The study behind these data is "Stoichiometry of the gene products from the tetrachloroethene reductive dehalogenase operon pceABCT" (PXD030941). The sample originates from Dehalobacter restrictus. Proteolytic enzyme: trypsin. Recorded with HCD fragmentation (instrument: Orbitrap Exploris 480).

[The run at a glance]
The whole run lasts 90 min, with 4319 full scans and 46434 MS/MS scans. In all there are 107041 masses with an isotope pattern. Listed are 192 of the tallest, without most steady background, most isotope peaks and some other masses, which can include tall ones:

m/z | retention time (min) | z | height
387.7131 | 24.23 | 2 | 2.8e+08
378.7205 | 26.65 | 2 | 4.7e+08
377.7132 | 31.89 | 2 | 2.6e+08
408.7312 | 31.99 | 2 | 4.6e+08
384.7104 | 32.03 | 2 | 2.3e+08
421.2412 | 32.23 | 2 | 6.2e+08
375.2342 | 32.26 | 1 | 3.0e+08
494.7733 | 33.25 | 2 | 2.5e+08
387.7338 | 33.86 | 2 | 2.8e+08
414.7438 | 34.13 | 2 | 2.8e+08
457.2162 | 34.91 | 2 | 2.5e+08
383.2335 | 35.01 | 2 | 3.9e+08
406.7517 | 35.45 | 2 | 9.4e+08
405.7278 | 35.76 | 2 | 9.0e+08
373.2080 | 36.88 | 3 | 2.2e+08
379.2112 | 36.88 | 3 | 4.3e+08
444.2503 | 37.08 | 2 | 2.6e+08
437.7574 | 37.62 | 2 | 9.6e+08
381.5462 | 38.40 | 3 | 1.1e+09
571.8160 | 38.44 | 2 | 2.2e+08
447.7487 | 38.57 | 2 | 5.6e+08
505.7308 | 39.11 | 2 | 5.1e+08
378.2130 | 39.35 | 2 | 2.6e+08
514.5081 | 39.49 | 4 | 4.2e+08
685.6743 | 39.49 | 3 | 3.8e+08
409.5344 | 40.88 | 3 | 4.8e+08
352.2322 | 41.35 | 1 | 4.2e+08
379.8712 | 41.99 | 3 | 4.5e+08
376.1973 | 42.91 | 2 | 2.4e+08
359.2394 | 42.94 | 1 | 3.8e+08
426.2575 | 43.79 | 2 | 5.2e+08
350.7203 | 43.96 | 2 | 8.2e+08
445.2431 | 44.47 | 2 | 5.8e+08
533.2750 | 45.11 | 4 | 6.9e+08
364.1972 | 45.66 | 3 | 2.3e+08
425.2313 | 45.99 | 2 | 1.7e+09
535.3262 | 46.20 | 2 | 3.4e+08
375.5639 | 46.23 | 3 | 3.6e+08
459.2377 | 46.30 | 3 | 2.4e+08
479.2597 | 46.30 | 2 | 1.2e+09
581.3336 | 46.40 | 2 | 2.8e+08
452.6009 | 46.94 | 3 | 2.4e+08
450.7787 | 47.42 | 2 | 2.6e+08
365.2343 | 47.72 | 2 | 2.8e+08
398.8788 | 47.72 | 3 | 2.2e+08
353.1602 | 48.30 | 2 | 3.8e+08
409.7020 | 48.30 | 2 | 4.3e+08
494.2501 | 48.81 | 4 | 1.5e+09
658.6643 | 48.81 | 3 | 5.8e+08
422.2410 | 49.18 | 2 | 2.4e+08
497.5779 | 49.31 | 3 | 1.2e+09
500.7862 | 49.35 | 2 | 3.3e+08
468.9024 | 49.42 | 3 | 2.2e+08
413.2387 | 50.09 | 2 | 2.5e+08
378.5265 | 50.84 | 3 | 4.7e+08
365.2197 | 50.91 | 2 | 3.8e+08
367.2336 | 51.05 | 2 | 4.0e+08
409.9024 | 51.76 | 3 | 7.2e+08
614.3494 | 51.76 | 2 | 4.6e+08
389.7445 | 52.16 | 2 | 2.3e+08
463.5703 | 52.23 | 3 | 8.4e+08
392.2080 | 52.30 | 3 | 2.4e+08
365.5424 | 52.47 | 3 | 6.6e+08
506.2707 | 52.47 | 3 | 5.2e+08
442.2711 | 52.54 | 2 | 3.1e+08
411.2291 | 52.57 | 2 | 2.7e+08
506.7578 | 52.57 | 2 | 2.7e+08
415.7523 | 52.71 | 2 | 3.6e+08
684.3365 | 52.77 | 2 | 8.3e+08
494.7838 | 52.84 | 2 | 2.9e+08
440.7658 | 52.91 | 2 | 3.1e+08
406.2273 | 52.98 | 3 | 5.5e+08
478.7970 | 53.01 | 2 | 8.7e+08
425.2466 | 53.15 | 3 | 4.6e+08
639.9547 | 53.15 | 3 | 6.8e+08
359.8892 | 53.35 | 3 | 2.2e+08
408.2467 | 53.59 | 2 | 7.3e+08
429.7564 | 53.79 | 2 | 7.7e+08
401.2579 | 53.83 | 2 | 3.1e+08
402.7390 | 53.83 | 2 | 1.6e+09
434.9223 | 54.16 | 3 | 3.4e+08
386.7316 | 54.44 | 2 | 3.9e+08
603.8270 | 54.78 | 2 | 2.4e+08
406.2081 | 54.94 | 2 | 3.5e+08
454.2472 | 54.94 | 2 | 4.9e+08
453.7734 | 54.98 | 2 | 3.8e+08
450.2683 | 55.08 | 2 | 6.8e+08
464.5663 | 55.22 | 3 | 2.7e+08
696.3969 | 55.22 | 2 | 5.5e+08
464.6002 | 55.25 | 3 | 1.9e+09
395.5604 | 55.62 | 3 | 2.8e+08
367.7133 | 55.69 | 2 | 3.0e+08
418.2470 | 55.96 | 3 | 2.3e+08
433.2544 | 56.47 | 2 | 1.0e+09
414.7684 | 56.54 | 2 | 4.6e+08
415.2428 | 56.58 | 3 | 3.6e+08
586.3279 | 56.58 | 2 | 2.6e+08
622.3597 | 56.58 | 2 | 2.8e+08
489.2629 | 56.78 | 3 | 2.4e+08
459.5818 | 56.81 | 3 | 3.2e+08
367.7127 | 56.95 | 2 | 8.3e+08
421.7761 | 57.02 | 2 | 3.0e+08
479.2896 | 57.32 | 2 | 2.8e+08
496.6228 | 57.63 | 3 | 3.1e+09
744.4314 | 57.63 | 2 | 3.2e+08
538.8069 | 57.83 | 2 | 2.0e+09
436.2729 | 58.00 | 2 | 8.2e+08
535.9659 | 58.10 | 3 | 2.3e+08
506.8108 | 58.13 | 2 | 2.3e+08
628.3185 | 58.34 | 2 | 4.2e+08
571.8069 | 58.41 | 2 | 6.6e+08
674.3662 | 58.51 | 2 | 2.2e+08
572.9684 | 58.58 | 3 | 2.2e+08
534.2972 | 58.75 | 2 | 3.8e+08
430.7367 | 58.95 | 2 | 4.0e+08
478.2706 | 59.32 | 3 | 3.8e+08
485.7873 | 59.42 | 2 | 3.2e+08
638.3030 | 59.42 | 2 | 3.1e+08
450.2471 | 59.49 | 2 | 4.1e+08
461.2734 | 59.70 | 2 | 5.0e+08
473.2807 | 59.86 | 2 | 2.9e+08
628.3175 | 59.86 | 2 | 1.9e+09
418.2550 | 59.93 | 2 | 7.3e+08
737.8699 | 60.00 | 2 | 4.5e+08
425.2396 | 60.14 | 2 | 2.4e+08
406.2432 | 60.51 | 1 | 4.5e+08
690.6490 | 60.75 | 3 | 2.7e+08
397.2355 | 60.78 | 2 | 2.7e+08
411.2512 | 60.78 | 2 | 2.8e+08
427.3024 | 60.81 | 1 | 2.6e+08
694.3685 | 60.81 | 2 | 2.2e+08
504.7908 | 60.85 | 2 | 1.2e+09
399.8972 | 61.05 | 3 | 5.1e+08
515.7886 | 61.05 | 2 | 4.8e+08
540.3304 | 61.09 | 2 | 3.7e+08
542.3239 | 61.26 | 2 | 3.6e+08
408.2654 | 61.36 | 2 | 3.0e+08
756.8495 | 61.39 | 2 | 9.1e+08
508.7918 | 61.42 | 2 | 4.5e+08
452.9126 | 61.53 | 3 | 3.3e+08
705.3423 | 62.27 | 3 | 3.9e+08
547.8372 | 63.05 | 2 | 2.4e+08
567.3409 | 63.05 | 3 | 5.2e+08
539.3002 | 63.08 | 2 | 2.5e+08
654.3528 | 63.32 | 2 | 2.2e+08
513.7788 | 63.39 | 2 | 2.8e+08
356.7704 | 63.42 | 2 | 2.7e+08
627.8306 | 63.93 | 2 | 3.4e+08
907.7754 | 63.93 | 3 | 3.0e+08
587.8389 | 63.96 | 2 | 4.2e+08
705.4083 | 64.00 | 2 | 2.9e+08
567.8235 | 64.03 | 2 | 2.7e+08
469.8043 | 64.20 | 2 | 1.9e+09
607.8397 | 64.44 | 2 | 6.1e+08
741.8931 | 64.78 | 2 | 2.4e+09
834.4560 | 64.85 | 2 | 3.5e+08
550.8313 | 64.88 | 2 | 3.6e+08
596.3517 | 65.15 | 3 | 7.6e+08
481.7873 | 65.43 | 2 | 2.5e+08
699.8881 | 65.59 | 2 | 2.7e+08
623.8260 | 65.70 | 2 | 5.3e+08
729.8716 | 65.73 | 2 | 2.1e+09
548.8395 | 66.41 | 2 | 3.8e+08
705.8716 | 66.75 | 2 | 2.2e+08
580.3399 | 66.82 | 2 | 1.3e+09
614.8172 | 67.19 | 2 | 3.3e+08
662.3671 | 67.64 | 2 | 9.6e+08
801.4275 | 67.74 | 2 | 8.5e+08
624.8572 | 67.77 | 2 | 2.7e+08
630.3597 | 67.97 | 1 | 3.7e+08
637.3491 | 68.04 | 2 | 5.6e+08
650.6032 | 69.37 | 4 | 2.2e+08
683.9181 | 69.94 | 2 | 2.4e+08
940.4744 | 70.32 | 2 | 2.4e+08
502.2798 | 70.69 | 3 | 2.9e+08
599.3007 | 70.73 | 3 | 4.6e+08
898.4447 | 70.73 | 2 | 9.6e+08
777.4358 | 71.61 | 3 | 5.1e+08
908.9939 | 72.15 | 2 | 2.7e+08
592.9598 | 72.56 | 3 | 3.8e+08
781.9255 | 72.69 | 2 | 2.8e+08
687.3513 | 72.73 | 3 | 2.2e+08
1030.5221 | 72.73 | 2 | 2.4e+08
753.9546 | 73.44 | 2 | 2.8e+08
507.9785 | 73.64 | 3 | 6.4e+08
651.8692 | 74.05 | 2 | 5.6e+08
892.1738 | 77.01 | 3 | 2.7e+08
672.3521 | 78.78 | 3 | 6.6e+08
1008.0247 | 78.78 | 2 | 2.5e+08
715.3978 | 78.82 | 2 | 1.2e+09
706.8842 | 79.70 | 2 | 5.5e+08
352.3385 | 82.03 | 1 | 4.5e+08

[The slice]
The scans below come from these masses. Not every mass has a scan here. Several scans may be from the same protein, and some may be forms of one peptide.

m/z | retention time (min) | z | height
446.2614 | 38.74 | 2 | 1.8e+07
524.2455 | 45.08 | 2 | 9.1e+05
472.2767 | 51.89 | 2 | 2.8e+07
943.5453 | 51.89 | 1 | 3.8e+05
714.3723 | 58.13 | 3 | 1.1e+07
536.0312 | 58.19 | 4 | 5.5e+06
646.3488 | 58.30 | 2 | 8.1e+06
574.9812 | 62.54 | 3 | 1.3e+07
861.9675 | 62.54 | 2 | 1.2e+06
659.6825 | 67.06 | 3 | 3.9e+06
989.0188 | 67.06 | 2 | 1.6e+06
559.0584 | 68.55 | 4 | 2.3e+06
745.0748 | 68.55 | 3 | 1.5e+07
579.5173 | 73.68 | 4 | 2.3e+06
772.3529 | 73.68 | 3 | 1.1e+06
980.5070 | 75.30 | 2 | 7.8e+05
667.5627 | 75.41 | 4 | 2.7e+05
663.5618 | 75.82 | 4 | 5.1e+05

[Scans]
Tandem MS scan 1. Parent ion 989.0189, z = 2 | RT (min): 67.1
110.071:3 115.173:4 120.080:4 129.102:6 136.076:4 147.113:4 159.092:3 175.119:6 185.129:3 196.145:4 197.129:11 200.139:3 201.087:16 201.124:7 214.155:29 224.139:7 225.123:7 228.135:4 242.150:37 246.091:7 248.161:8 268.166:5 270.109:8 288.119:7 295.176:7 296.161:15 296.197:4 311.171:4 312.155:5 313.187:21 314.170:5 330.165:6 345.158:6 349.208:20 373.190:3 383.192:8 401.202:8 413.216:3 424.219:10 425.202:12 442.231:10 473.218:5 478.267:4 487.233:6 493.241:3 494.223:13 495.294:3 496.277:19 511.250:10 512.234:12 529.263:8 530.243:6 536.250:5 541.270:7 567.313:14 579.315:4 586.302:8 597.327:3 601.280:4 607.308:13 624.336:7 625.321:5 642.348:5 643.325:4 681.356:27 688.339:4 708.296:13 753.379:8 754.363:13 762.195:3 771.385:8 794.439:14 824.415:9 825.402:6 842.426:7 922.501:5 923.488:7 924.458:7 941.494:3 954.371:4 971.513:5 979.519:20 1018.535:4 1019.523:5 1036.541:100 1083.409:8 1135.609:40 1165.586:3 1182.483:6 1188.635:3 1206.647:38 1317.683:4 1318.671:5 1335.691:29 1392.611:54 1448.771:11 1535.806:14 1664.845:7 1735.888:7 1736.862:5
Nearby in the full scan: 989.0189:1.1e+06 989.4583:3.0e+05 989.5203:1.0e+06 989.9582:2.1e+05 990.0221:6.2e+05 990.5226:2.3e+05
Assigned peaks: immonium F = 120.080 | y1-H2O = 129.102 | y1 = 147.113 | LA internal = 185.129 | IN-CO internal = 200.139 | AE internal = 201.087 | SL internal = 201.124 | a2 = 214.155 | b2-H2O = 224.139 | b2-NH3 = 225.123 | IN internal = 228.135 | b2 = 242.150 | y2 = 248.161 | AES-H2O internal = 270.109 | AES internal = 288.119 | b3-H2O = 295.176 | b3-NH3 = 296.161 | ESL-H2O internal = 312.155 | b3 = 313.187 | LAE internal = 314.170 | ESL internal = 330.165 | y3 = 349.208 | LAES internal = 401.202 | GQIN internal = 413.216 | b4-H2O = 424.219 | b4-NH3 = 425.202 | b4 = 442.231 | y4-H2O = 478.267 | y4 = 496.277 | b5-H2O = 511.250 | b5-NH3 = 512.234 | b5 = 529.263 | y5 = 567.313 | b6-H2O = 624.336 | b6-NH3 = 625.321 | b6 = 642.348 | y6 = 681.356 | b7-H2O = 753.379 | b7-NH3 = 754.363 | b7 = 771.385 | y7 = 794.439 | b8-H2O = 824.415 | b8-NH3 = 825.402 | b8 = 842.426 | y8 = 922.501 | b9-H2O = 923.488 | b9-NH3 = 924.458 | b9 = 941.494 | y9 = 979.519 | y10-H2O = 1018.535 | y10-NH3 = 1019.523 | y10 = 1036.541 | y11 = 1135.609 | b12-H2O = 1165.586 | y12-H2O = 1188.635 | y12 = 1206.647 | y13-H2O = 1317.683 | y13-NH3 = 1318.671 | y13 = 1335.691 | y14 = 1448.771 | y15 = 1535.806 | y16 = 1664.845 | y17 = 1735.888
Interpretation: QLAESLEAVGGQINAFTTK
Chance of being right: 0.99
Source protein: Insulinase family protein (GQ588_05955, A0A857DJ78)
Likely also present: IQMNVPLVEMDGDEMTR [z=2] - y1 = 175.119 | b3 = 373.190 | b4 = 487.233 | y4 = 536.250 | b5 = 586.302 | y6 = 708.296 | y8 = 954.371 | y9 = 1083.409 | y10 = 1182.483 | y12 = 1392.611

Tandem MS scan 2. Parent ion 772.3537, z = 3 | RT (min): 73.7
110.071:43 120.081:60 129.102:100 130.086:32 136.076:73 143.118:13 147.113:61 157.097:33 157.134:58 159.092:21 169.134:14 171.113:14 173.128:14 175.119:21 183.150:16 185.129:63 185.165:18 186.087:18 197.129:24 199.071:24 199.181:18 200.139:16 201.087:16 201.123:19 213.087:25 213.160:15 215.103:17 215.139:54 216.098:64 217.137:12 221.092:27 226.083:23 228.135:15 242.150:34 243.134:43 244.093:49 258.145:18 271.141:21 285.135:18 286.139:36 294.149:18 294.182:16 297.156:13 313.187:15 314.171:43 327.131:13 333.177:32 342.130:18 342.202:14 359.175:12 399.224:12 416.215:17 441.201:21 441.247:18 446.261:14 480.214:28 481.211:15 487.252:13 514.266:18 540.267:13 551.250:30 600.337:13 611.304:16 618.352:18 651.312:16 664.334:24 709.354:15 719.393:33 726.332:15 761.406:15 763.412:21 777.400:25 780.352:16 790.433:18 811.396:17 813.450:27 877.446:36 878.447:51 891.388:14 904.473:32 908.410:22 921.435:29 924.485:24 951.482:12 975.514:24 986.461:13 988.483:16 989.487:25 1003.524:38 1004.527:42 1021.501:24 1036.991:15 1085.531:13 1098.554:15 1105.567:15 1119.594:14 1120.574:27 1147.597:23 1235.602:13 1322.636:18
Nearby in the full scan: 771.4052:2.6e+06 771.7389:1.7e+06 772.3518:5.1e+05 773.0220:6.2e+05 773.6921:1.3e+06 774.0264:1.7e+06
Assigned peaks: immonium H = 110.071 | immonium F = 120.081 | y1-H2O = 129.102 | y1-NH3 = 130.086 | immonium Y = 136.076 | y1 = 147.113 | a2 = 216.098 | b2-H2O = 226.083 | b2 = 244.093 | GIS internal = 258.145 | y2 = 294.182 | b3-H2O = 327.131 | y3 = 441.247 | y5 = 709.354 | y13^2 = 811.396 | y15^2 = 921.435 | y7 = 951.482 | y8 = 1098.554 | y9 = 1235.602 | y10 = 1322.636
Interpretation: NETEGYEGISHFIEHMFFK
Chance of being right: 0.99
Source protein: Insulinase family protein (GQ588_05955, A0A857DJ78)

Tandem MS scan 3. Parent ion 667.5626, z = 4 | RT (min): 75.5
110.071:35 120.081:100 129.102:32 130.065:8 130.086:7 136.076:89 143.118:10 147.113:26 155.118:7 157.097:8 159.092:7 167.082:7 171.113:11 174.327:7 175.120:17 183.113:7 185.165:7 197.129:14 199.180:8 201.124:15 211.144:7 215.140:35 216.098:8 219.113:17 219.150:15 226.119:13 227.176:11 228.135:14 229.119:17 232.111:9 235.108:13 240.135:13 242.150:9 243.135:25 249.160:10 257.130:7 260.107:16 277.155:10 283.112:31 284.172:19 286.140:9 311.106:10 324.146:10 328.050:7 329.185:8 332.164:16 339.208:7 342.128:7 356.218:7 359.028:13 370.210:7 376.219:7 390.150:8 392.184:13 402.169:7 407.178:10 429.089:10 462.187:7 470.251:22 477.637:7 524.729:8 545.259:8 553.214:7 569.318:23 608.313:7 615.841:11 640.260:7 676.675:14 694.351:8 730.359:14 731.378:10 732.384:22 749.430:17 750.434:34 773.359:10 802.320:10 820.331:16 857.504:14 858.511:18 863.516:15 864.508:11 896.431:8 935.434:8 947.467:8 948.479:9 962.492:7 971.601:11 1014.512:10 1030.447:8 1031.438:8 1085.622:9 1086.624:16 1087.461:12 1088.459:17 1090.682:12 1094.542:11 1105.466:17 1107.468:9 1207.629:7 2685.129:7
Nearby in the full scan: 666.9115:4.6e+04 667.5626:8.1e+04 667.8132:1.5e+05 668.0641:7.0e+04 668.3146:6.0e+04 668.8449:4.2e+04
Assigned peaks: immonium H = 110.071 | immonium F = 120.081 | y1-H2O = 129.102 | y1-NH3 = 130.086 | immonium Y = 136.076 | y1 = 147.113 | immonium W = 159.092 | a2 = 283.112 | y2 = 284.172 | b2 = 311.106 | PDE internal = 342.128 | ELI internal = 356.218 | y3 = 470.251 | y4 = 569.318 | y11^2 = 730.359 | y5 = 732.384 | y7 = 947.467 | y7 isotope = 948.479 | b9-CH4SO = 1031.438 | y8 = 1094.542 | y9 = 1207.629
Interpretation: M[Oxidation]YQDSPDELIHDLFSQYVWHK
Chance of being right: 0.99
Source protein: Insulinase family protein (GQ588_05955, A0A857DJ78)

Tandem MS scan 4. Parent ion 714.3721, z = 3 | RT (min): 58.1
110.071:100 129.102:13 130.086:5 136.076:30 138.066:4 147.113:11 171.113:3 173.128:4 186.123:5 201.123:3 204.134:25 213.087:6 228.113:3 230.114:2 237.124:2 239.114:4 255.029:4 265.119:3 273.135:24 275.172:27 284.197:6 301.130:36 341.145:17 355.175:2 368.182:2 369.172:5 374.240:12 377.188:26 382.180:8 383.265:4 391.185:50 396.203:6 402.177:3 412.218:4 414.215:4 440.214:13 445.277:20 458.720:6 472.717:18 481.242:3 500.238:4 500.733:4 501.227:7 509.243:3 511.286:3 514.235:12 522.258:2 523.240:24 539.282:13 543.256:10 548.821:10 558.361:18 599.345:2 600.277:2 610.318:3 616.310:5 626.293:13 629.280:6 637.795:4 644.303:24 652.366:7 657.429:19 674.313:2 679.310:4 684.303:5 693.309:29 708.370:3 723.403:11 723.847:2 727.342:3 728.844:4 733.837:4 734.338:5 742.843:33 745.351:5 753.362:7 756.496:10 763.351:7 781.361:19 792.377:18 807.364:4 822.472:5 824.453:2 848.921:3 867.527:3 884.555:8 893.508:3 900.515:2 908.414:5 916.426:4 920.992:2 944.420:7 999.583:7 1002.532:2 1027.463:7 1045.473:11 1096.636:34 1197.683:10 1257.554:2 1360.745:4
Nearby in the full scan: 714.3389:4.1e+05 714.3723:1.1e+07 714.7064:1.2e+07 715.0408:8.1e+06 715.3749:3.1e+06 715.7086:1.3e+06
Assigned peaks: immonium H = 110.071 | y1-H2O = 129.102 | y1-NH3 = 130.086 | immonium Y = 136.076 | y1 = 147.113 | AV internal = 171.113 | y2-H2O = 186.123 | y2 = 204.134 | PD internal = 213.087 | YT-CO internal = 237.124 | TH internal = 239.114 | YT internal = 265.119 | a2 = 273.135 | y3 = 275.172 | VIA internal = 284.197 | b2 = 301.130 | PDQ internal = 341.145 | y4 = 374.240 | b6-H2O^2 = 382.180 | VVIA internal = 383.265 | b6^2 = 391.185 | b3-H2O = 396.203 | THY internal = 402.177 | b3 = 414.215 | PDQV internal = 440.214 | y5 = 445.277 | b7^2 = 472.717 | LETH internal = 481.242 | b8-H2O^2 = 514.235 | b8^2 = 523.240 | PDQVV internal = 539.282 | b4 = 543.256 | y11^2 = 548.821 | y6 = 558.361 | y12^2 = 599.345 | a5 = 616.310 | b5-H2O = 626.293 | b10^2 = 629.280 | b5 = 644.303 | PDQVVI internal = 652.366 | y7 = 657.429 | b11-H2O^2 = 684.303 | b11^2 = 693.309 | precursor-H2O^3 = 708.370 | b12-H2O^2 = 733.837 | b12-H2O^2 isotope = 734.338 | b12^2 = 742.843 | a6 = 753.362 | y8 = 756.496 | b6-H2O = 763.351 | b6 = 781.361 | b13^2 = 792.377 | b14^2 = 848.921 | y9-NH3 = 867.527 | y9 = 884.555 | a7 = 916.426 | y17^2 = 920.992 | b7 = 944.420 | y10 = 999.583 | y18^2 = 1002.532 | b8-H2O = 1027.463 | b8 = 1045.473 | y11 = 1096.636 | y12 = 1197.683 | b10 = 1257.554 | y13 = 1360.745
Interpretation: HYLETHYTPDQVVIAVAGK
Chance of being right: 0.99
Source protein: Insulinase family protein (GQ588_05955, A0A857DJ78)

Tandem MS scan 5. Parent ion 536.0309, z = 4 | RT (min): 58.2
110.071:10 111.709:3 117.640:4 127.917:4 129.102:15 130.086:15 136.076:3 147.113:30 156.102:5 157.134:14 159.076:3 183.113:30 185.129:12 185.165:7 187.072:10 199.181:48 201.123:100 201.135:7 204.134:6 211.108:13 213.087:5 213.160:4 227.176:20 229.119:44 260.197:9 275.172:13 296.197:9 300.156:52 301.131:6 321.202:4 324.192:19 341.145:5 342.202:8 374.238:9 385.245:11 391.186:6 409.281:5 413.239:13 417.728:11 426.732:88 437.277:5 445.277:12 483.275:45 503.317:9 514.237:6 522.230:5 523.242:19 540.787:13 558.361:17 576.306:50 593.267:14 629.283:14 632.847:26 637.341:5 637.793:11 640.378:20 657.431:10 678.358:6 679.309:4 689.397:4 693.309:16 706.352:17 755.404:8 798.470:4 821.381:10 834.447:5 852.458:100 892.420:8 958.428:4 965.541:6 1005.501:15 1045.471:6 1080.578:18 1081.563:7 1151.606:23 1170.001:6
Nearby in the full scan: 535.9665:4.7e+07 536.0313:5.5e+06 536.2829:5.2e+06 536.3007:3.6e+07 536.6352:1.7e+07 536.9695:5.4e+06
Same neutral mass as scan 4, at another charge and at about the same time. The peaks in common include that scan's b11^2, y1, y2, y3, y4, y5, y6 and y7.
Assigned peaks: immonium H = 110.071 | y1-H2O = 129.102 | y1-NH3 = 130.086 | immonium Y = 136.076 | y1 = 147.113 | y2 = 204.134 | y3 = 275.172 | b2 = 301.131 | y4 = 374.238 | b6^2 = 391.186 | y5 = 445.277 | b8-H2O^2 = 514.237 | b8^2 = 523.242 | y6 = 558.361 | b10^2 = 629.283 | y7 = 657.431 | b11^2 = 693.309 | b8 = 1045.471
Interpretation: HYLETHYTPDQVVIAVAGK
Chance of being right: 0.99
Source protein: Insulinase family protein (GQ588_05955, A0A857DJ78)

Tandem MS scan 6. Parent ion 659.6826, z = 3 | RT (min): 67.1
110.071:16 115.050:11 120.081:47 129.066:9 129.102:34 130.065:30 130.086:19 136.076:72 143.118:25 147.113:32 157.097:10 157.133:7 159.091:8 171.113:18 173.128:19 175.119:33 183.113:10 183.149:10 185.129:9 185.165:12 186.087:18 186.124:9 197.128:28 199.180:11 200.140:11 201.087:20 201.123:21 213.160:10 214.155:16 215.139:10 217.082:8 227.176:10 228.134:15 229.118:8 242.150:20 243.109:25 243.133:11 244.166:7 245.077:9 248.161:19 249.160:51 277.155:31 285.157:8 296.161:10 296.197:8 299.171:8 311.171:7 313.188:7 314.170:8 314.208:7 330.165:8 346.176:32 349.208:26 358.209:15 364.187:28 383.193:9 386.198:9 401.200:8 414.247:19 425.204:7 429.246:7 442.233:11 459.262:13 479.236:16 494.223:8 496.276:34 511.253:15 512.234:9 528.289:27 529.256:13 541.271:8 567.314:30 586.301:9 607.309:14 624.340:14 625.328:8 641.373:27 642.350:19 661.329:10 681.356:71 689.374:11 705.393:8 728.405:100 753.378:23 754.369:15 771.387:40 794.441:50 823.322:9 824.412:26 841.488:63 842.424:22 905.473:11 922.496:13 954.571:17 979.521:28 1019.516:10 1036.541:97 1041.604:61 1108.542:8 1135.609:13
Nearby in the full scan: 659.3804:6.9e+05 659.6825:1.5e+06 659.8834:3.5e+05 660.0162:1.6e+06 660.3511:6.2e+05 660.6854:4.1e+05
The same neutral mass as scan 1, in a different charge state and at about the same time. Shared peaks include scan 1's y4, y5, y6, y7, y8, y9, y10 and y11.
Assigned peaks: immonium F = 120.081 | y1-H2O = 129.102 | y1-NH3 = 130.086 | y1 = 147.113 | a2 = 214.155 | AVG internal = 228.134 | b2 = 242.150 | GGQ internal = 243.109 | y2 = 248.161 | AVGG internal = 285.157 | b3-NH3 = 296.161 | GQI internal = 299.171 | b3 = 313.188 | LAE internal = 314.170 | ESL internal = 330.165 | y3 = 349.208 | LAES internal = 401.200 | b4-NH3 = 425.204 | b4 = 442.233 | y4 = 496.276 | b5-H2O = 511.253 | b5-NH3 = 512.234 | b5 = 529.256 | y5 = 567.314 | b6-H2O = 624.340 | b6 = 642.350 | y6 = 681.356 | b7-H2O = 753.378 | b7-NH3 = 754.369 | b7 = 771.387 | y7 = 794.441 | b8-H2O = 824.412 | b8 = 842.424 | y8-NH3 = 905.473 | y8 = 922.496 | y9 = 979.521 | y10-NH3 = 1019.516 | y10 = 1036.541 | y11 = 1135.609
Interpretation: QLAESLEAVGGQINAFTTK
Chance of being right: 0.99
Source protein: Insulinase family protein (GQ588_05955, A0A857DJ78)

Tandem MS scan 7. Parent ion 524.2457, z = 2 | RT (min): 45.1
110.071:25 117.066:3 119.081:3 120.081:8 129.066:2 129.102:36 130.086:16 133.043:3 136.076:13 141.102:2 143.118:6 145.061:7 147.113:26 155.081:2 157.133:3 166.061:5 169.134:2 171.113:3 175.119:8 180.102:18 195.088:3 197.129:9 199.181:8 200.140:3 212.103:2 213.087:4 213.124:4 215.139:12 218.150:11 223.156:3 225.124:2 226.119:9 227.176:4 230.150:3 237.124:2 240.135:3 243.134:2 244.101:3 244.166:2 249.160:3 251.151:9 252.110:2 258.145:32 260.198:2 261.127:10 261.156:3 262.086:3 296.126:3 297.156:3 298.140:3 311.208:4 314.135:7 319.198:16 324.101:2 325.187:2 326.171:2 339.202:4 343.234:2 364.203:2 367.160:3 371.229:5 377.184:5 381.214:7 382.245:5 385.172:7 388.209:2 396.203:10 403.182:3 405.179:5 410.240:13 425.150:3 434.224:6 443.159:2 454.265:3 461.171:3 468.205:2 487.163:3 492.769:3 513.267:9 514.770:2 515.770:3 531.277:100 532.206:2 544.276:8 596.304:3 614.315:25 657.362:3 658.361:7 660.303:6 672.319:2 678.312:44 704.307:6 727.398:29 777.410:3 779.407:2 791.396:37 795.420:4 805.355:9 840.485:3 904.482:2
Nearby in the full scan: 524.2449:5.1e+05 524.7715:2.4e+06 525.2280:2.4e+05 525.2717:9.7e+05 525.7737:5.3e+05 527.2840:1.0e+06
Assigned peaks: y1-H2O = 129.102 | y1-NH3 = 130.086 | immonium C(cam) = 133.043 | immonium Y = 136.076 | y1 = 147.113 | y2-H2O = 200.140 | a2 = 215.139 | y2 = 218.150 | b2-H2O = 225.124 | b2 = 243.134 | b3-H2O = 326.171 | y3 = 381.214 | y6^2 = 403.182 | y4 = 544.276 | y5 = 704.307 | y6 = 805.355
Interpretation: ELTC[Carbamidomethyl]YYAK
Chance of being right: 0.90
Source protein: Insulinase family protein (GQ588_05955, A0A857DJ78)
Likely also present: SGIIM[Oxidation]PDTAK [z=2] - b2 = 145.061 | b3 = 258.145 | y3 = 319.198 | b4 = 371.229 | y4 = 434.224 | y5 = 531.277 | y6 = 678.312 | y7 = 791.396 | y8 = 904.482

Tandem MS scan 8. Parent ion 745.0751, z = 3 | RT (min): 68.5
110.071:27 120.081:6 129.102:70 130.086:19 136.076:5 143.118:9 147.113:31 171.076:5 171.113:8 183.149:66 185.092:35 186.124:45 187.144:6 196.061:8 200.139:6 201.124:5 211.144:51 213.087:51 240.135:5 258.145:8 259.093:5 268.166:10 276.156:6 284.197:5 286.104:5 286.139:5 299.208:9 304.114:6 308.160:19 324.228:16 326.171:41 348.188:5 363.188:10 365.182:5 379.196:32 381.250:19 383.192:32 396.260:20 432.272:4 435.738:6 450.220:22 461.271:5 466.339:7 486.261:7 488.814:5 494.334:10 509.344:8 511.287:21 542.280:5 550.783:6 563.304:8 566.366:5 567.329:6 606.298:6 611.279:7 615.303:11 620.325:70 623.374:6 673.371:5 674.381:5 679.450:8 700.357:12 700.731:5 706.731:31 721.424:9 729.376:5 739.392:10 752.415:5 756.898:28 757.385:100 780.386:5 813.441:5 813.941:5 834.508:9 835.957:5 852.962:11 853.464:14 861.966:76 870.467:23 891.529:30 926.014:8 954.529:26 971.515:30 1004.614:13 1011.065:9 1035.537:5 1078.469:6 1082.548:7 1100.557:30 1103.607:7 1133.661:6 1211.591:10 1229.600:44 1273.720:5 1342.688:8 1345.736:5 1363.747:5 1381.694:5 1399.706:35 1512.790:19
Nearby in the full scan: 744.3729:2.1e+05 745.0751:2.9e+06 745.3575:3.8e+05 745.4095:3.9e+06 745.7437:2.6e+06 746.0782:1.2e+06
Assigned peaks: immonium H = 110.071 | y1-H2O = 129.102 | y1-NH3 = 130.086 | LG-CO internal = 143.118 | y1 = 147.113 | LG internal = 171.113 | PL-CO internal = 183.149 | a2 = 185.092 | GK internal = 186.124 | LS internal = 201.124 | PL internal = 211.144 | b2 = 213.087 | y2-H2O = 258.145 | EE internal = 259.093 | PLG internal = 268.166 | y2 = 276.156 | ILG internal = 284.197 | SSE-H2O internal = 286.104 | LGK internal = 299.208 | SSE internal = 304.114 | b3-H2O = 308.160 | PIL internal = 324.228 | b3 = 326.171 | y3 = 363.188 | b4-H2O = 365.182 | y7^2 = 379.196 | PILG internal = 381.250 | b4 = 383.192 | PLGK internal = 396.260 | y8^2 = 435.738 | y4 = 450.220 | y9^2 = 486.261 | PILGI internal = 494.334 | b5 = 511.287 | y10^2 = 550.783 | y5 = 563.304 | b11^2 = 567.329 | y11-H2O^2 = 606.298 | y11^2 = 615.303 | y6 = 620.325 | PILGIE internal = 623.374 | b13-H2O^2 = 673.371 | y19^3 = 674.381 | y13^2 = 700.357 | y20^3 = 706.731 | b7 = 721.424 | precursor-NH3^3 = 739.392 | y14^2 = 756.898 | y7 = 757.385 | y15^2 = 813.441 | y15^2 isotope = 813.941 | b8 = 834.508 | b16^2 = 835.957 | y16-H2O^2 = 852.962 | y16-H2O^2 isotope = 853.464 | y16^2 = 861.966 | y8 = 870.467 | b9 = 891.529 | y17^2 = 926.014 | y18^2 = 954.529 | y9 = 971.515 | b10 = 1004.614 | y19^2 = 1011.065 | b20-NH3^2 = 1035.537 | y10-H2O = 1082.548 | y10 = 1100.557 | b11 = 1133.661 | y11-H2O = 1211.591 | y11 = 1229.600 | y12 = 1342.688 | b13-H2O = 1345.736 | b13 = 1363.747 | y13-H2O = 1381.694 | y13 = 1399.706 | y14 = 1512.790
Interpretation: DPLGKPILGIEETIHGLSSEK
Chance of being right: 0.99
Source protein: Insulinase family protein (GQ588_05955, A0A857DJ78)

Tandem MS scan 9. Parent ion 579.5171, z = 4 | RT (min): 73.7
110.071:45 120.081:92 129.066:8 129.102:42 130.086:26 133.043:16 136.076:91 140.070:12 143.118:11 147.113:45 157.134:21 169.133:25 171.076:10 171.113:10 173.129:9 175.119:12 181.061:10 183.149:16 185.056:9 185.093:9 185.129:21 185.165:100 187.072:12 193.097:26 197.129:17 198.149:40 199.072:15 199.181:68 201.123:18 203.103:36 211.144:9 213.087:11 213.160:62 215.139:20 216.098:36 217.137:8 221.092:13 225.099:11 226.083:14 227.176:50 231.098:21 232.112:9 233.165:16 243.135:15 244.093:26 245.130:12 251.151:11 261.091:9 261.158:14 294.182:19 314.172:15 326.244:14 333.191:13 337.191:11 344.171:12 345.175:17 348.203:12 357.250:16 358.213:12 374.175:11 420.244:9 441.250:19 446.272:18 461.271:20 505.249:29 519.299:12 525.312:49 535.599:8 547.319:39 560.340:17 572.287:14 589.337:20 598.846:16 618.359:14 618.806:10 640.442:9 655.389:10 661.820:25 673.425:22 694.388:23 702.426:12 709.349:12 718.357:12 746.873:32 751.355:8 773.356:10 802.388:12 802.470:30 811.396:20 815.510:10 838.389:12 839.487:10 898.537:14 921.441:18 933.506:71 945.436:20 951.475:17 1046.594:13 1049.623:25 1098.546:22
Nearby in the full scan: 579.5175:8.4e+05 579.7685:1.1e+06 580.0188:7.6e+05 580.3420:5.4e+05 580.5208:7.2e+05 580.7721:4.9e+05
Same neutral mass as scan 2, at another charge and at about the same time. The peaks in common include scan 2's y1, y2, y3, y5, y7, y8, y13^2 and y15^2.
Assigned peaks: immonium H = 110.071 | immonium F = 120.081 | y1-H2O = 129.102 | y1-NH3 = 130.086 | immonium Y = 136.076 | y1 = 147.113 | a2 = 216.098 | b2-H2O = 226.083 | b2 = 244.093 | y2 = 294.182 | y3 = 441.250 | y4 = 572.287 | y10^2 = 661.820 | y5 = 709.349 | y11^2 = 718.357 | y12^2 = 746.873 | y13-H2O^2 = 802.388 | y13^2 = 811.396 | y6 = 838.389 | y15^2 = 921.441 | y7 = 951.475 | y8 = 1098.546
Interpretation: NETEGYEGISHFIEHMFFK
Chance of being right: 0.99
Source protein: Insulinase family protein (GQ588_05955, A0A857DJ78)

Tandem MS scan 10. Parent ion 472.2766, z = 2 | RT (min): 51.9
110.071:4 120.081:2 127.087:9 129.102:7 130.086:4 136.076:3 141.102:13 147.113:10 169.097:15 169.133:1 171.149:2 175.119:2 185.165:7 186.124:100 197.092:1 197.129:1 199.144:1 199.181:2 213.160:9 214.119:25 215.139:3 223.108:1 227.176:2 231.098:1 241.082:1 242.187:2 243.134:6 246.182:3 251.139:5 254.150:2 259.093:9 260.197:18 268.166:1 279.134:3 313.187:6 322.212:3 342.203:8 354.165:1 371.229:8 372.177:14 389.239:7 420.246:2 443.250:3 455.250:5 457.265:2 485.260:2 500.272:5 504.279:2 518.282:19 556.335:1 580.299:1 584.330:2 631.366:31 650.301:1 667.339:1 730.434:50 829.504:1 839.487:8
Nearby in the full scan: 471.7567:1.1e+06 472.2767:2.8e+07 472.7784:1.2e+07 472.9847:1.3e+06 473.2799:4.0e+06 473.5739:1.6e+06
Assigned peaks: y1-H2O = 129.102 | y1-NH3 = 130.086 | y1 = 147.113 | VV-CO internal = 171.149 | VI-CO internal = 185.165 | a2 = 186.124 | b2-NH3 = 197.092 | VV internal = 199.144 | VI internal = 213.160 | b2 = 214.119 | IE-CO internal = 215.139 | EE-CO internal = 231.098 | EE-H2O internal = 241.082 | y2-H2O = 242.187 | IE internal = 243.134 | EE internal = 259.093 | y2 = 260.197 | b3 = 313.187 | VIE internal = 342.203 | IEE-H2O internal = 354.165 | y3-H2O = 371.229 | IEE internal = 372.177 | y3 = 389.239 | IEEI internal = 485.260 | y4-H2O = 500.272 | y4 = 518.282 | y5 = 631.366 | y6 = 730.434 | y7 = 829.504
Interpretation: NVVIEEIK
Chance of being right: 0.99
Source protein: Insulinase family protein (GQ588_05955, A0A857DJ78)

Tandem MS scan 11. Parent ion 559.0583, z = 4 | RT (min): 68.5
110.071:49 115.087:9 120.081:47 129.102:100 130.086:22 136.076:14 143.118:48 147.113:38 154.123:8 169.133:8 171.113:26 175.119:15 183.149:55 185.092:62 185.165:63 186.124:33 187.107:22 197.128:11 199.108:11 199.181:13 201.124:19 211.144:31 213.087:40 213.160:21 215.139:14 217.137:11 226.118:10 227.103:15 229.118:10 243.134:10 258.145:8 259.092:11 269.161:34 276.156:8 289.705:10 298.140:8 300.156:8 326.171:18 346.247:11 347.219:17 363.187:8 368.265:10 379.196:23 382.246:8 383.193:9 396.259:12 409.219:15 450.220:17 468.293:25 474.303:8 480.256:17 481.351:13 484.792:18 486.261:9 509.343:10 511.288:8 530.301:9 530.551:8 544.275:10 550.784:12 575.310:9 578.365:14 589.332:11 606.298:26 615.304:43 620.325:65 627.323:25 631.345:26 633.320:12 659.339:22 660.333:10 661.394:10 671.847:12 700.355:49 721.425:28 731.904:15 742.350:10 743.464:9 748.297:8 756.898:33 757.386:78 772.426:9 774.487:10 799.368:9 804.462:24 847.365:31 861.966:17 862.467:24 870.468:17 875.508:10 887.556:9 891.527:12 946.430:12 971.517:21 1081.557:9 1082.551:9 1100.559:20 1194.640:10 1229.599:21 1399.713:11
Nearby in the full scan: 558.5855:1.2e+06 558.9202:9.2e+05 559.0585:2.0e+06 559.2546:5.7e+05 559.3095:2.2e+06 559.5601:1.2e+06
Same neutral mass as scan 8, at another charge and at about the same time. Recurring here: scan 8's y10, y10^2, y11, y11^2, y13, y13^2, y14^2 and y16^2.
Assigned peaks: immonium H = 110.071 | y1-H2O = 129.102 | y1-NH3 = 130.086 | y1 = 147.113 | a2 = 185.092 | b2 = 213.087 | y2-H2O = 258.145 | y2 = 276.156 | GIE internal = 300.156 | b3 = 326.171 | y3 = 363.187 | y7^2 = 379.196 | b4 = 383.193 | PLGK internal = 396.259 | TIHG internal = 409.219 | y4 = 450.220 | y9^2 = 486.261 | b5 = 511.288 | y20^4 = 530.301 | y20^4 isotope = 530.551 | y10^2 = 550.784 | y11-H2O^2 = 606.298 | y11^2 = 615.304 | y6 = 620.325 | y12^2 = 671.847 | y13^2 = 700.355 | b7 = 721.425 | y14^2 = 756.898 | y7 = 757.386 | y16^2 = 861.966 | y16^2 isotope = 862.467 | y8 = 870.468 | b9 = 891.527 | y9 = 971.517 | y10-H2O = 1082.551 | y10 = 1100.559 | y11 = 1229.599 | y13 = 1399.713
Interpretation: DPLGKPILGIEETIHGLSSEK
Chance of being right: 0.99
Source protein: Insulinase family protein (GQ588_05955, A0A857DJ78)

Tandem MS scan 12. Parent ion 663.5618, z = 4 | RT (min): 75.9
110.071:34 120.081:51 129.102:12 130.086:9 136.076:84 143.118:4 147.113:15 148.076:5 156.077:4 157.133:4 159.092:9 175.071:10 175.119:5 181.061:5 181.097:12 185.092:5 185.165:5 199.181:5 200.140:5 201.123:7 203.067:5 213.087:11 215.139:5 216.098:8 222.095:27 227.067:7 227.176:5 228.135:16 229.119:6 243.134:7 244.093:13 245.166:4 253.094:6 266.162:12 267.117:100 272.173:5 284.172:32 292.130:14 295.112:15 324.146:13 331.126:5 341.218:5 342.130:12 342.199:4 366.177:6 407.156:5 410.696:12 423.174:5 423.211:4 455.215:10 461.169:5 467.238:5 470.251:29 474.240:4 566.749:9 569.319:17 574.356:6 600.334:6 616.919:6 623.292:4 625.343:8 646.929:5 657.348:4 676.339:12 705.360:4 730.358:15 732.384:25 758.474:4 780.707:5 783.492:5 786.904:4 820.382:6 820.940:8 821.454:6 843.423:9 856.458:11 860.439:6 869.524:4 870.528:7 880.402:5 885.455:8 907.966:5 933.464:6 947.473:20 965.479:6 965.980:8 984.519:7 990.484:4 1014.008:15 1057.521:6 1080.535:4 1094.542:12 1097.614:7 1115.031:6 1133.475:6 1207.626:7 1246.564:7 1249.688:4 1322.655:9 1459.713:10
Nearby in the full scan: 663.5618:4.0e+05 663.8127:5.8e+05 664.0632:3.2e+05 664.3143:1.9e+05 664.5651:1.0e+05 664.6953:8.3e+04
Relative to scan 3, the neutral mass is about 16.00 Da lighter. Recurring here: that scan's y2, y3, y4, y5, y7, y8, y9 and y11^2. Shifted by that mass: scan 3's b2 to 295.112.
Assigned peaks: immonium H = 110.071 | immonium F = 120.081 | y1-H2O = 129.102 | y1-NH3 = 130.086 | immonium Y = 136.076 | y1 = 147.113 | immonium W = 159.092 | DS-CO internal = 175.071 | SP internal = 185.092 | LI-CO internal = 199.181 | DL-CO internal = 201.123 | DS internal = 203.067 | PD internal = 213.087 | EL-CO internal = 215.139 | SQ internal = 216.098 | LI internal = 227.176 | DL internal = 229.119 | EL internal = 243.134 | QD internal = 244.093 | HD internal = 253.094 | y2-H2O = 266.162 | a2 = 267.117 | y2 = 284.172 | YQ internal = 292.130 | b2 = 295.112 | WH internal = 324.146 | QDS internal = 331.126 | PDE internal = 342.130 | IHD internal = 366.177 | YQD internal = 407.156 | b3 = 423.174 | PDEL internal = 455.215 | y3 = 470.251 | y7^2 = 474.240 | y4 = 569.319 | y16^3 = 676.339 | PDELIH internal = 705.360 | y11^2 = 730.358 | y5 = 732.384 | y12^2 = 786.904 | y6-NH3 = 843.423 | y6 = 860.439 | y14^2 = 907.966 | y7 = 947.473 | y15^2 = 965.479 | y15^2 isotope = 965.980 | y16^2 = 1014.008 | y17^2 = 1057.521 | y8 = 1094.542 | y18^2 = 1115.031 | y9 = 1207.626 | y10 = 1322.655 | y11 = 1459.713
Interpretation: MYQDSPDELIHDLFSQYVWHK
Chance of being right: 0.99
Source protein: Insulinase family protein (GQ588_05955, A0A857DJ78)

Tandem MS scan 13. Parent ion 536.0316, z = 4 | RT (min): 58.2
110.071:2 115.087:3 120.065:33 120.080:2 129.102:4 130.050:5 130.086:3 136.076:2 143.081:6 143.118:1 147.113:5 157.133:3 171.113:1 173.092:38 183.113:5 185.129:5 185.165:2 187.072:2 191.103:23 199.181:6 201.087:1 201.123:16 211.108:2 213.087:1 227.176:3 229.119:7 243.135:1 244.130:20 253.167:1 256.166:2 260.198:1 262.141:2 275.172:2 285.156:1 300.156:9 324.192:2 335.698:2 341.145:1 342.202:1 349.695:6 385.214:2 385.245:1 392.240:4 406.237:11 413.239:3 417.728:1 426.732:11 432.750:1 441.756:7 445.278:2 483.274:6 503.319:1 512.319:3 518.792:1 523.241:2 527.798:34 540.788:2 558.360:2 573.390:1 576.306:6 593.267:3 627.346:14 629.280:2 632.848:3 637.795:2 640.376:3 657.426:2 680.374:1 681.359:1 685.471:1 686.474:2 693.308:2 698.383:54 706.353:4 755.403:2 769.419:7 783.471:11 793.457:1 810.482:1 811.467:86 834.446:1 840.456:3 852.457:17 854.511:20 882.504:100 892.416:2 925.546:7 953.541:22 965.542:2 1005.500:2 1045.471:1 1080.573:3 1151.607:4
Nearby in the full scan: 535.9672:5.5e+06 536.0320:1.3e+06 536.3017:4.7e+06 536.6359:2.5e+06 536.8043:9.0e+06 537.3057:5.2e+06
Same precursor as scan 5 and at about the same time. The peaks in common include that scan's b8^2, b10^2, b11^2, y1, y3, y5, y6 and y7.
Assigned peaks: immonium H = 110.071 | y1-H2O = 129.102 | y1-NH3 = 130.086 | immonium Y = 136.076 | y1 = 147.113 | y3 = 275.172 | y5 = 445.278 | b8^2 = 523.241 | y6 = 558.360 | b10^2 = 629.280 | y7 = 657.426 | b11^2 = 693.308 | b8 = 1045.471
Interpretation: HYLETHYTPDQVVIAVAGK
Chance of being right: 0.90
Source protein: Insulinase family protein (GQ588_05955, A0A857DJ78)

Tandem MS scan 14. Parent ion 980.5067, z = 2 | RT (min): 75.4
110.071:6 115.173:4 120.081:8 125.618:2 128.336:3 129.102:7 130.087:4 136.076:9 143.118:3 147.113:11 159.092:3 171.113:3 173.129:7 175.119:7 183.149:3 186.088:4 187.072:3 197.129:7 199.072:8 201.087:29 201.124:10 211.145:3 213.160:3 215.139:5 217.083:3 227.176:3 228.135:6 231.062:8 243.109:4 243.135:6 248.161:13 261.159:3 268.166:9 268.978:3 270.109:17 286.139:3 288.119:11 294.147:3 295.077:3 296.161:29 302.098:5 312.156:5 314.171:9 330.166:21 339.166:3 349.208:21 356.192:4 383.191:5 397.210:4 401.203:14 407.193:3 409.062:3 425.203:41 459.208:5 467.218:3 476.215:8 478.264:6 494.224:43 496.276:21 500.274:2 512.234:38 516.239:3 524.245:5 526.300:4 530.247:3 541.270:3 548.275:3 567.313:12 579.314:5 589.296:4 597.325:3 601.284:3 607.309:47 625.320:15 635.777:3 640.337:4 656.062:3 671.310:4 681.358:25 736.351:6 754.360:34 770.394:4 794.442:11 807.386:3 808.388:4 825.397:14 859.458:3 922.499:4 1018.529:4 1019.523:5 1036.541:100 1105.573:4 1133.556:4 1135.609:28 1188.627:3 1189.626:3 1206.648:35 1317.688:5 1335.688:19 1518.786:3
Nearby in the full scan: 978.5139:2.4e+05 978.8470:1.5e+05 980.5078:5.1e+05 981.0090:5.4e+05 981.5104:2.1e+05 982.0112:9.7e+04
Against scan 1, this peptide measures about 17.02 Da lighter. Recurring here: scan 1's y5, y6, y7, y8, y10, y11, y12 and y13. Moved by the same mass: scan 1's b3 to 296.161, b4 to 425.203, b5 to 512.234, b6 to 625.320, b7 to 754.360.
Assigned peaks: immonium F = 120.081 | y1-H2O = 129.102 | y1-NH3 = 130.087 | AV-CO internal = 143.118 | y1 = 147.113 | AV internal = 171.113 | SL-CO internal = 173.129 | GQ internal = 186.088 | a2 = 197.129 | ES-H2O internal = 199.072 | AE internal = 201.087 | SL internal = 201.124 | LE-CO internal = 215.139 | ES internal = 217.083 | IN internal = 228.135 | GGQ internal = 243.109 | LE internal = 243.135 | y2 = 248.161 | a3 = 268.166 | AES-H2O internal = 270.109 | AES internal = 288.119 | b3 = 296.161 | ESL-H2O internal = 312.156 | LAE internal = 314.171 | ESL internal = 330.166 | y3 = 349.208 | QIN internal = 356.192 | a4 = 397.210 | LAES internal = 401.203 | b4-H2O = 407.193 | b4 = 425.203 | ESLE internal = 459.208 | y4-H2O = 478.264 | b5-H2O = 494.224 | y4 = 496.276 | b5 = 512.234 | y5 = 567.313 | a6 = 597.325 | b6-H2O = 607.309 | b6 = 625.320 | y6 = 681.358 | b7-H2O = 736.351 | b7 = 754.360 | y7 = 794.442 | b8-H2O = 807.386 | b8 = 825.397 | y8 = 922.499 | y10-H2O = 1018.529 | y10-NH3 = 1019.523 | y10 = 1036.541 | y11 = 1135.609 | y12-H2O = 1188.627 | y12-NH3 = 1189.626 | y12 = 1206.648 | y13-H2O = 1317.688 | y13 = 1335.688 | y15-NH3 = 1518.786
Interpretation: [Gln->pyro-Glu]-QLAESLEAVGGQINAFTTK
Chance of being right: 0.99
Source protein: Insulinase family protein (GQ588_05955, A0A857DJ78)

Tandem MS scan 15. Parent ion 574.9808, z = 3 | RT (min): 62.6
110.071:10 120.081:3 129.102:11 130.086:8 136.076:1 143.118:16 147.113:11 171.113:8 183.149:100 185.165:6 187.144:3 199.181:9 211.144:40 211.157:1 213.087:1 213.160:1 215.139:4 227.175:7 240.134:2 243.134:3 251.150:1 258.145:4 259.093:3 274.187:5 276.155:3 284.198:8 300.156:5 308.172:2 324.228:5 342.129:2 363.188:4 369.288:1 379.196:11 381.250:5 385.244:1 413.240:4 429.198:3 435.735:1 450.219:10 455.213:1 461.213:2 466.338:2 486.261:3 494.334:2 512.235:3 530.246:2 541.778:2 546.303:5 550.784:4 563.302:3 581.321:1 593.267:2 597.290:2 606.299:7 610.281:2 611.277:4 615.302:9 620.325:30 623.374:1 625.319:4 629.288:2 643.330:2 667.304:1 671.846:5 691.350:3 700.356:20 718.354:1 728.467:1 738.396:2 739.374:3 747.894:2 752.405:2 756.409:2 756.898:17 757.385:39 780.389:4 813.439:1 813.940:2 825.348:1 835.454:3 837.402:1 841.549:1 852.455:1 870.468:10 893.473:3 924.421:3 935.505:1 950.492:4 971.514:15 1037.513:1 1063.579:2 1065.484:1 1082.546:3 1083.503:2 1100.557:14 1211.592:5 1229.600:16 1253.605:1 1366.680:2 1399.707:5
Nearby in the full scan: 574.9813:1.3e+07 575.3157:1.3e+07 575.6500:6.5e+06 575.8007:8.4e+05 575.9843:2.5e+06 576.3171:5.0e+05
Against scan 8, this peptide measures about 510.28 Da lighter. Shared peaks include that scan's y10, y10^2, y11, y11^2, y13, y13^2, y14^2 and y15^2. Shifted by that mass: that scan's b7 to 211.144 (b2 here), b8 to 324.228 (b3 here), b9 to 381.250 (b4 here), b10 to 494.334 (b5 here), b11 to 623.374 (b6 here).
Assigned peaks: immonium H = 110.071 | y1-H2O = 129.102 | y1-NH3 = 130.086 | LG-CO internal = 143.118 | y1 = 147.113 | LG internal = 171.113 | a2 = 183.149 | TI-CO internal = 187.144 | IL-CO internal = 199.181 | b2 = 211.144 | TI internal = 215.139 | IL internal = 227.175 | IE internal = 243.134 | IH internal = 251.150 | y2-H2O = 258.145 | EE internal = 259.093 | y2 = 276.155 | ILG internal = 284.198 | GIE internal = 300.156 | IHG internal = 308.172 | b3 = 324.228 | y3 = 363.188 | y7^2 = 379.196 | b4 = 381.250 | LGIE internal = 413.240 | GIEE internal = 429.198 | y8^2 = 435.735 | y4 = 450.219 | a5 = 466.338 | y9^2 = 486.261 | b5 = 494.334 | y10-H2O^2 = 541.778 | y10^2 = 550.784 | y5 = 563.302 | y11-H2O^2 = 606.299 | y11^2 = 615.302 | y6 = 620.325 | b6 = 623.374 | y12^2 = 671.846 | y13-H2O^2 = 691.350 | y13^2 = 700.356 | y7-H2O = 739.374 | y14-H2O^2 = 747.894 | y14^2 = 756.898 | y7 = 757.385 | y15^2 = 813.439 | y15^2 isotope = 813.940 | b8-H2O = 835.454 | y8-H2O = 852.455 | y8 = 870.468 | y9 = 971.514 | y10-H2O = 1082.546 | y10 = 1100.557 | y11-H2O = 1211.592 | y11 = 1229.600 | y13 = 1399.707
Interpretation: PILGIEETIHGLSSEK
Chance of being right: 0.99
Source protein: Insulinase family protein (GQ588_05955, A0A857DJ78)

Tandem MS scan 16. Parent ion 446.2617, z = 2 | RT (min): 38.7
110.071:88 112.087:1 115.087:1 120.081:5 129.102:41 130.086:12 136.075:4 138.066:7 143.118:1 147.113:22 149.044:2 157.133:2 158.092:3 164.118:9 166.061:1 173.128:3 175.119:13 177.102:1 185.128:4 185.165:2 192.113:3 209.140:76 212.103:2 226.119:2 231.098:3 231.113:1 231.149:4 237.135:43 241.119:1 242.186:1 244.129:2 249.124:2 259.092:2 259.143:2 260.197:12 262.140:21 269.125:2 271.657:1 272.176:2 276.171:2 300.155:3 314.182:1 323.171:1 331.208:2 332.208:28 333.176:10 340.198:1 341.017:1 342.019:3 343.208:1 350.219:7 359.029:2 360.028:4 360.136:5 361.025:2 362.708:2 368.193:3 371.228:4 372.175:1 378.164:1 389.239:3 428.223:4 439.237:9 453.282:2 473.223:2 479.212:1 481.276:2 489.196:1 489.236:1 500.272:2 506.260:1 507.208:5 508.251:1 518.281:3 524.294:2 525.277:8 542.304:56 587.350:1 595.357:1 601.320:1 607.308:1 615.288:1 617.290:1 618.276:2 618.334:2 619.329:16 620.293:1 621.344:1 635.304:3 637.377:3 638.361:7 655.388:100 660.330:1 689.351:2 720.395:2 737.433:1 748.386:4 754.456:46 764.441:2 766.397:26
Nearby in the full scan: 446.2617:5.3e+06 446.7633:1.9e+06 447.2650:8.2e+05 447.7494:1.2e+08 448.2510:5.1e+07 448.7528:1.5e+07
Assigned peaks: immonium H = 110.071 | immonium R-NH3 = 112.087 | y1-NH3 = 158.092 | y1 = 175.119 | a2 = 209.140 | PN internal = 212.103 | b2 = 237.135 | PNG internal = 269.125 | y5^2 = 271.657 | y3-NH3 = 314.182 | y3 = 331.208 | b3-H2O = 332.208 | b3 = 350.219 | PNGV internal = 368.193 | y4-NH3 = 428.223 | y5-NH3 = 525.277 | y5 = 542.304 | b6 = 618.334 | y6-NH3 = 638.361 | y6 = 655.388 | y7-NH3 = 737.433 | y7 = 754.456
Interpretation: HVLPNGVR
Chance of being right: 0.99
Source protein: Insulinase family protein (GQ588_05955, A0A857DJ78)

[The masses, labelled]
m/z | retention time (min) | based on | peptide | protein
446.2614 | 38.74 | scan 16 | HVLPNGVR | Insulinase family protein (A0A857DJ78)
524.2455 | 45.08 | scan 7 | ELTC[Carbamidomethyl]YYAK | Insulinase family protein (A0A857DJ78)
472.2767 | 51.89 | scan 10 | NVVIEEIK | Insulinase family protein (A0A857DJ78)
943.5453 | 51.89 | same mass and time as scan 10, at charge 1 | NVVIEEIK | Insulinase family protein (A0A857DJ78)
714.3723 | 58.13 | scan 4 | HYLETHYTPDQVVIAVAGK | Insulinase family protein (A0A857DJ78)
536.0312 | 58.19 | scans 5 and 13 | HYLETHYTPDQVVIAVAGK | Insulinase family protein (A0A857DJ78)
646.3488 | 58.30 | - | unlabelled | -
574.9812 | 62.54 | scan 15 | PILGIEETIHGLSSEK | Insulinase family protein (A0A857DJ78)
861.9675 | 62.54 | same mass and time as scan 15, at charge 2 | PILGIEETIHGLSSEK | Insulinase family protein (A0A857DJ78)
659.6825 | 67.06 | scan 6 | QLAESLEAVGGQINAFTTK | Insulinase family protein (A0A857DJ78)
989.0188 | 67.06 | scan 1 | QLAESLEAVGGQINAFTTK | Insulinase family protein (A0A857DJ78)
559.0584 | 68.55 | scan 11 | DPLGKPILGIEETIHGLSSEK | Insulinase family protein (A0A857DJ78)
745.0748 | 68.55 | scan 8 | DPLGKPILGIEETIHGLSSEK | Insulinase family protein (A0A857DJ78)
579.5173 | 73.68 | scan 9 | NETEGYEGISHFIEHMFFK | Insulinase family protein (A0A857DJ78)
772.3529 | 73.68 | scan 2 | NETEGYEGISHFIEHMFFK | Insulinase family protein (A0A857DJ78)
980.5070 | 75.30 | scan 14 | [Gln->pyro-Glu]-QLAESLEAVGGQINAFTTK | Insulinase family protein (A0A857DJ78)
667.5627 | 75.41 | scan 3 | M[Oxidation]YQDSPDELIHDLFSQYVWHK | Insulinase family protein (A0A857DJ78)
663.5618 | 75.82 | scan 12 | MYQDSPDELIHDLFSQYVWHK | Insulinase family protein (A0A857DJ78)

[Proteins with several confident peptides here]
- Scans 1, 2, 3, 4, 5, 6, 7, 8, 9, 10, 11, 12, 13, 14, 15 and 16: 9 peptides of Insulinase family protein (GQ588_05955, A0A857DJ78). These scans cover residues 5-12, 36-54, 63-89, 121-170 and 173-191 of its 420 residues.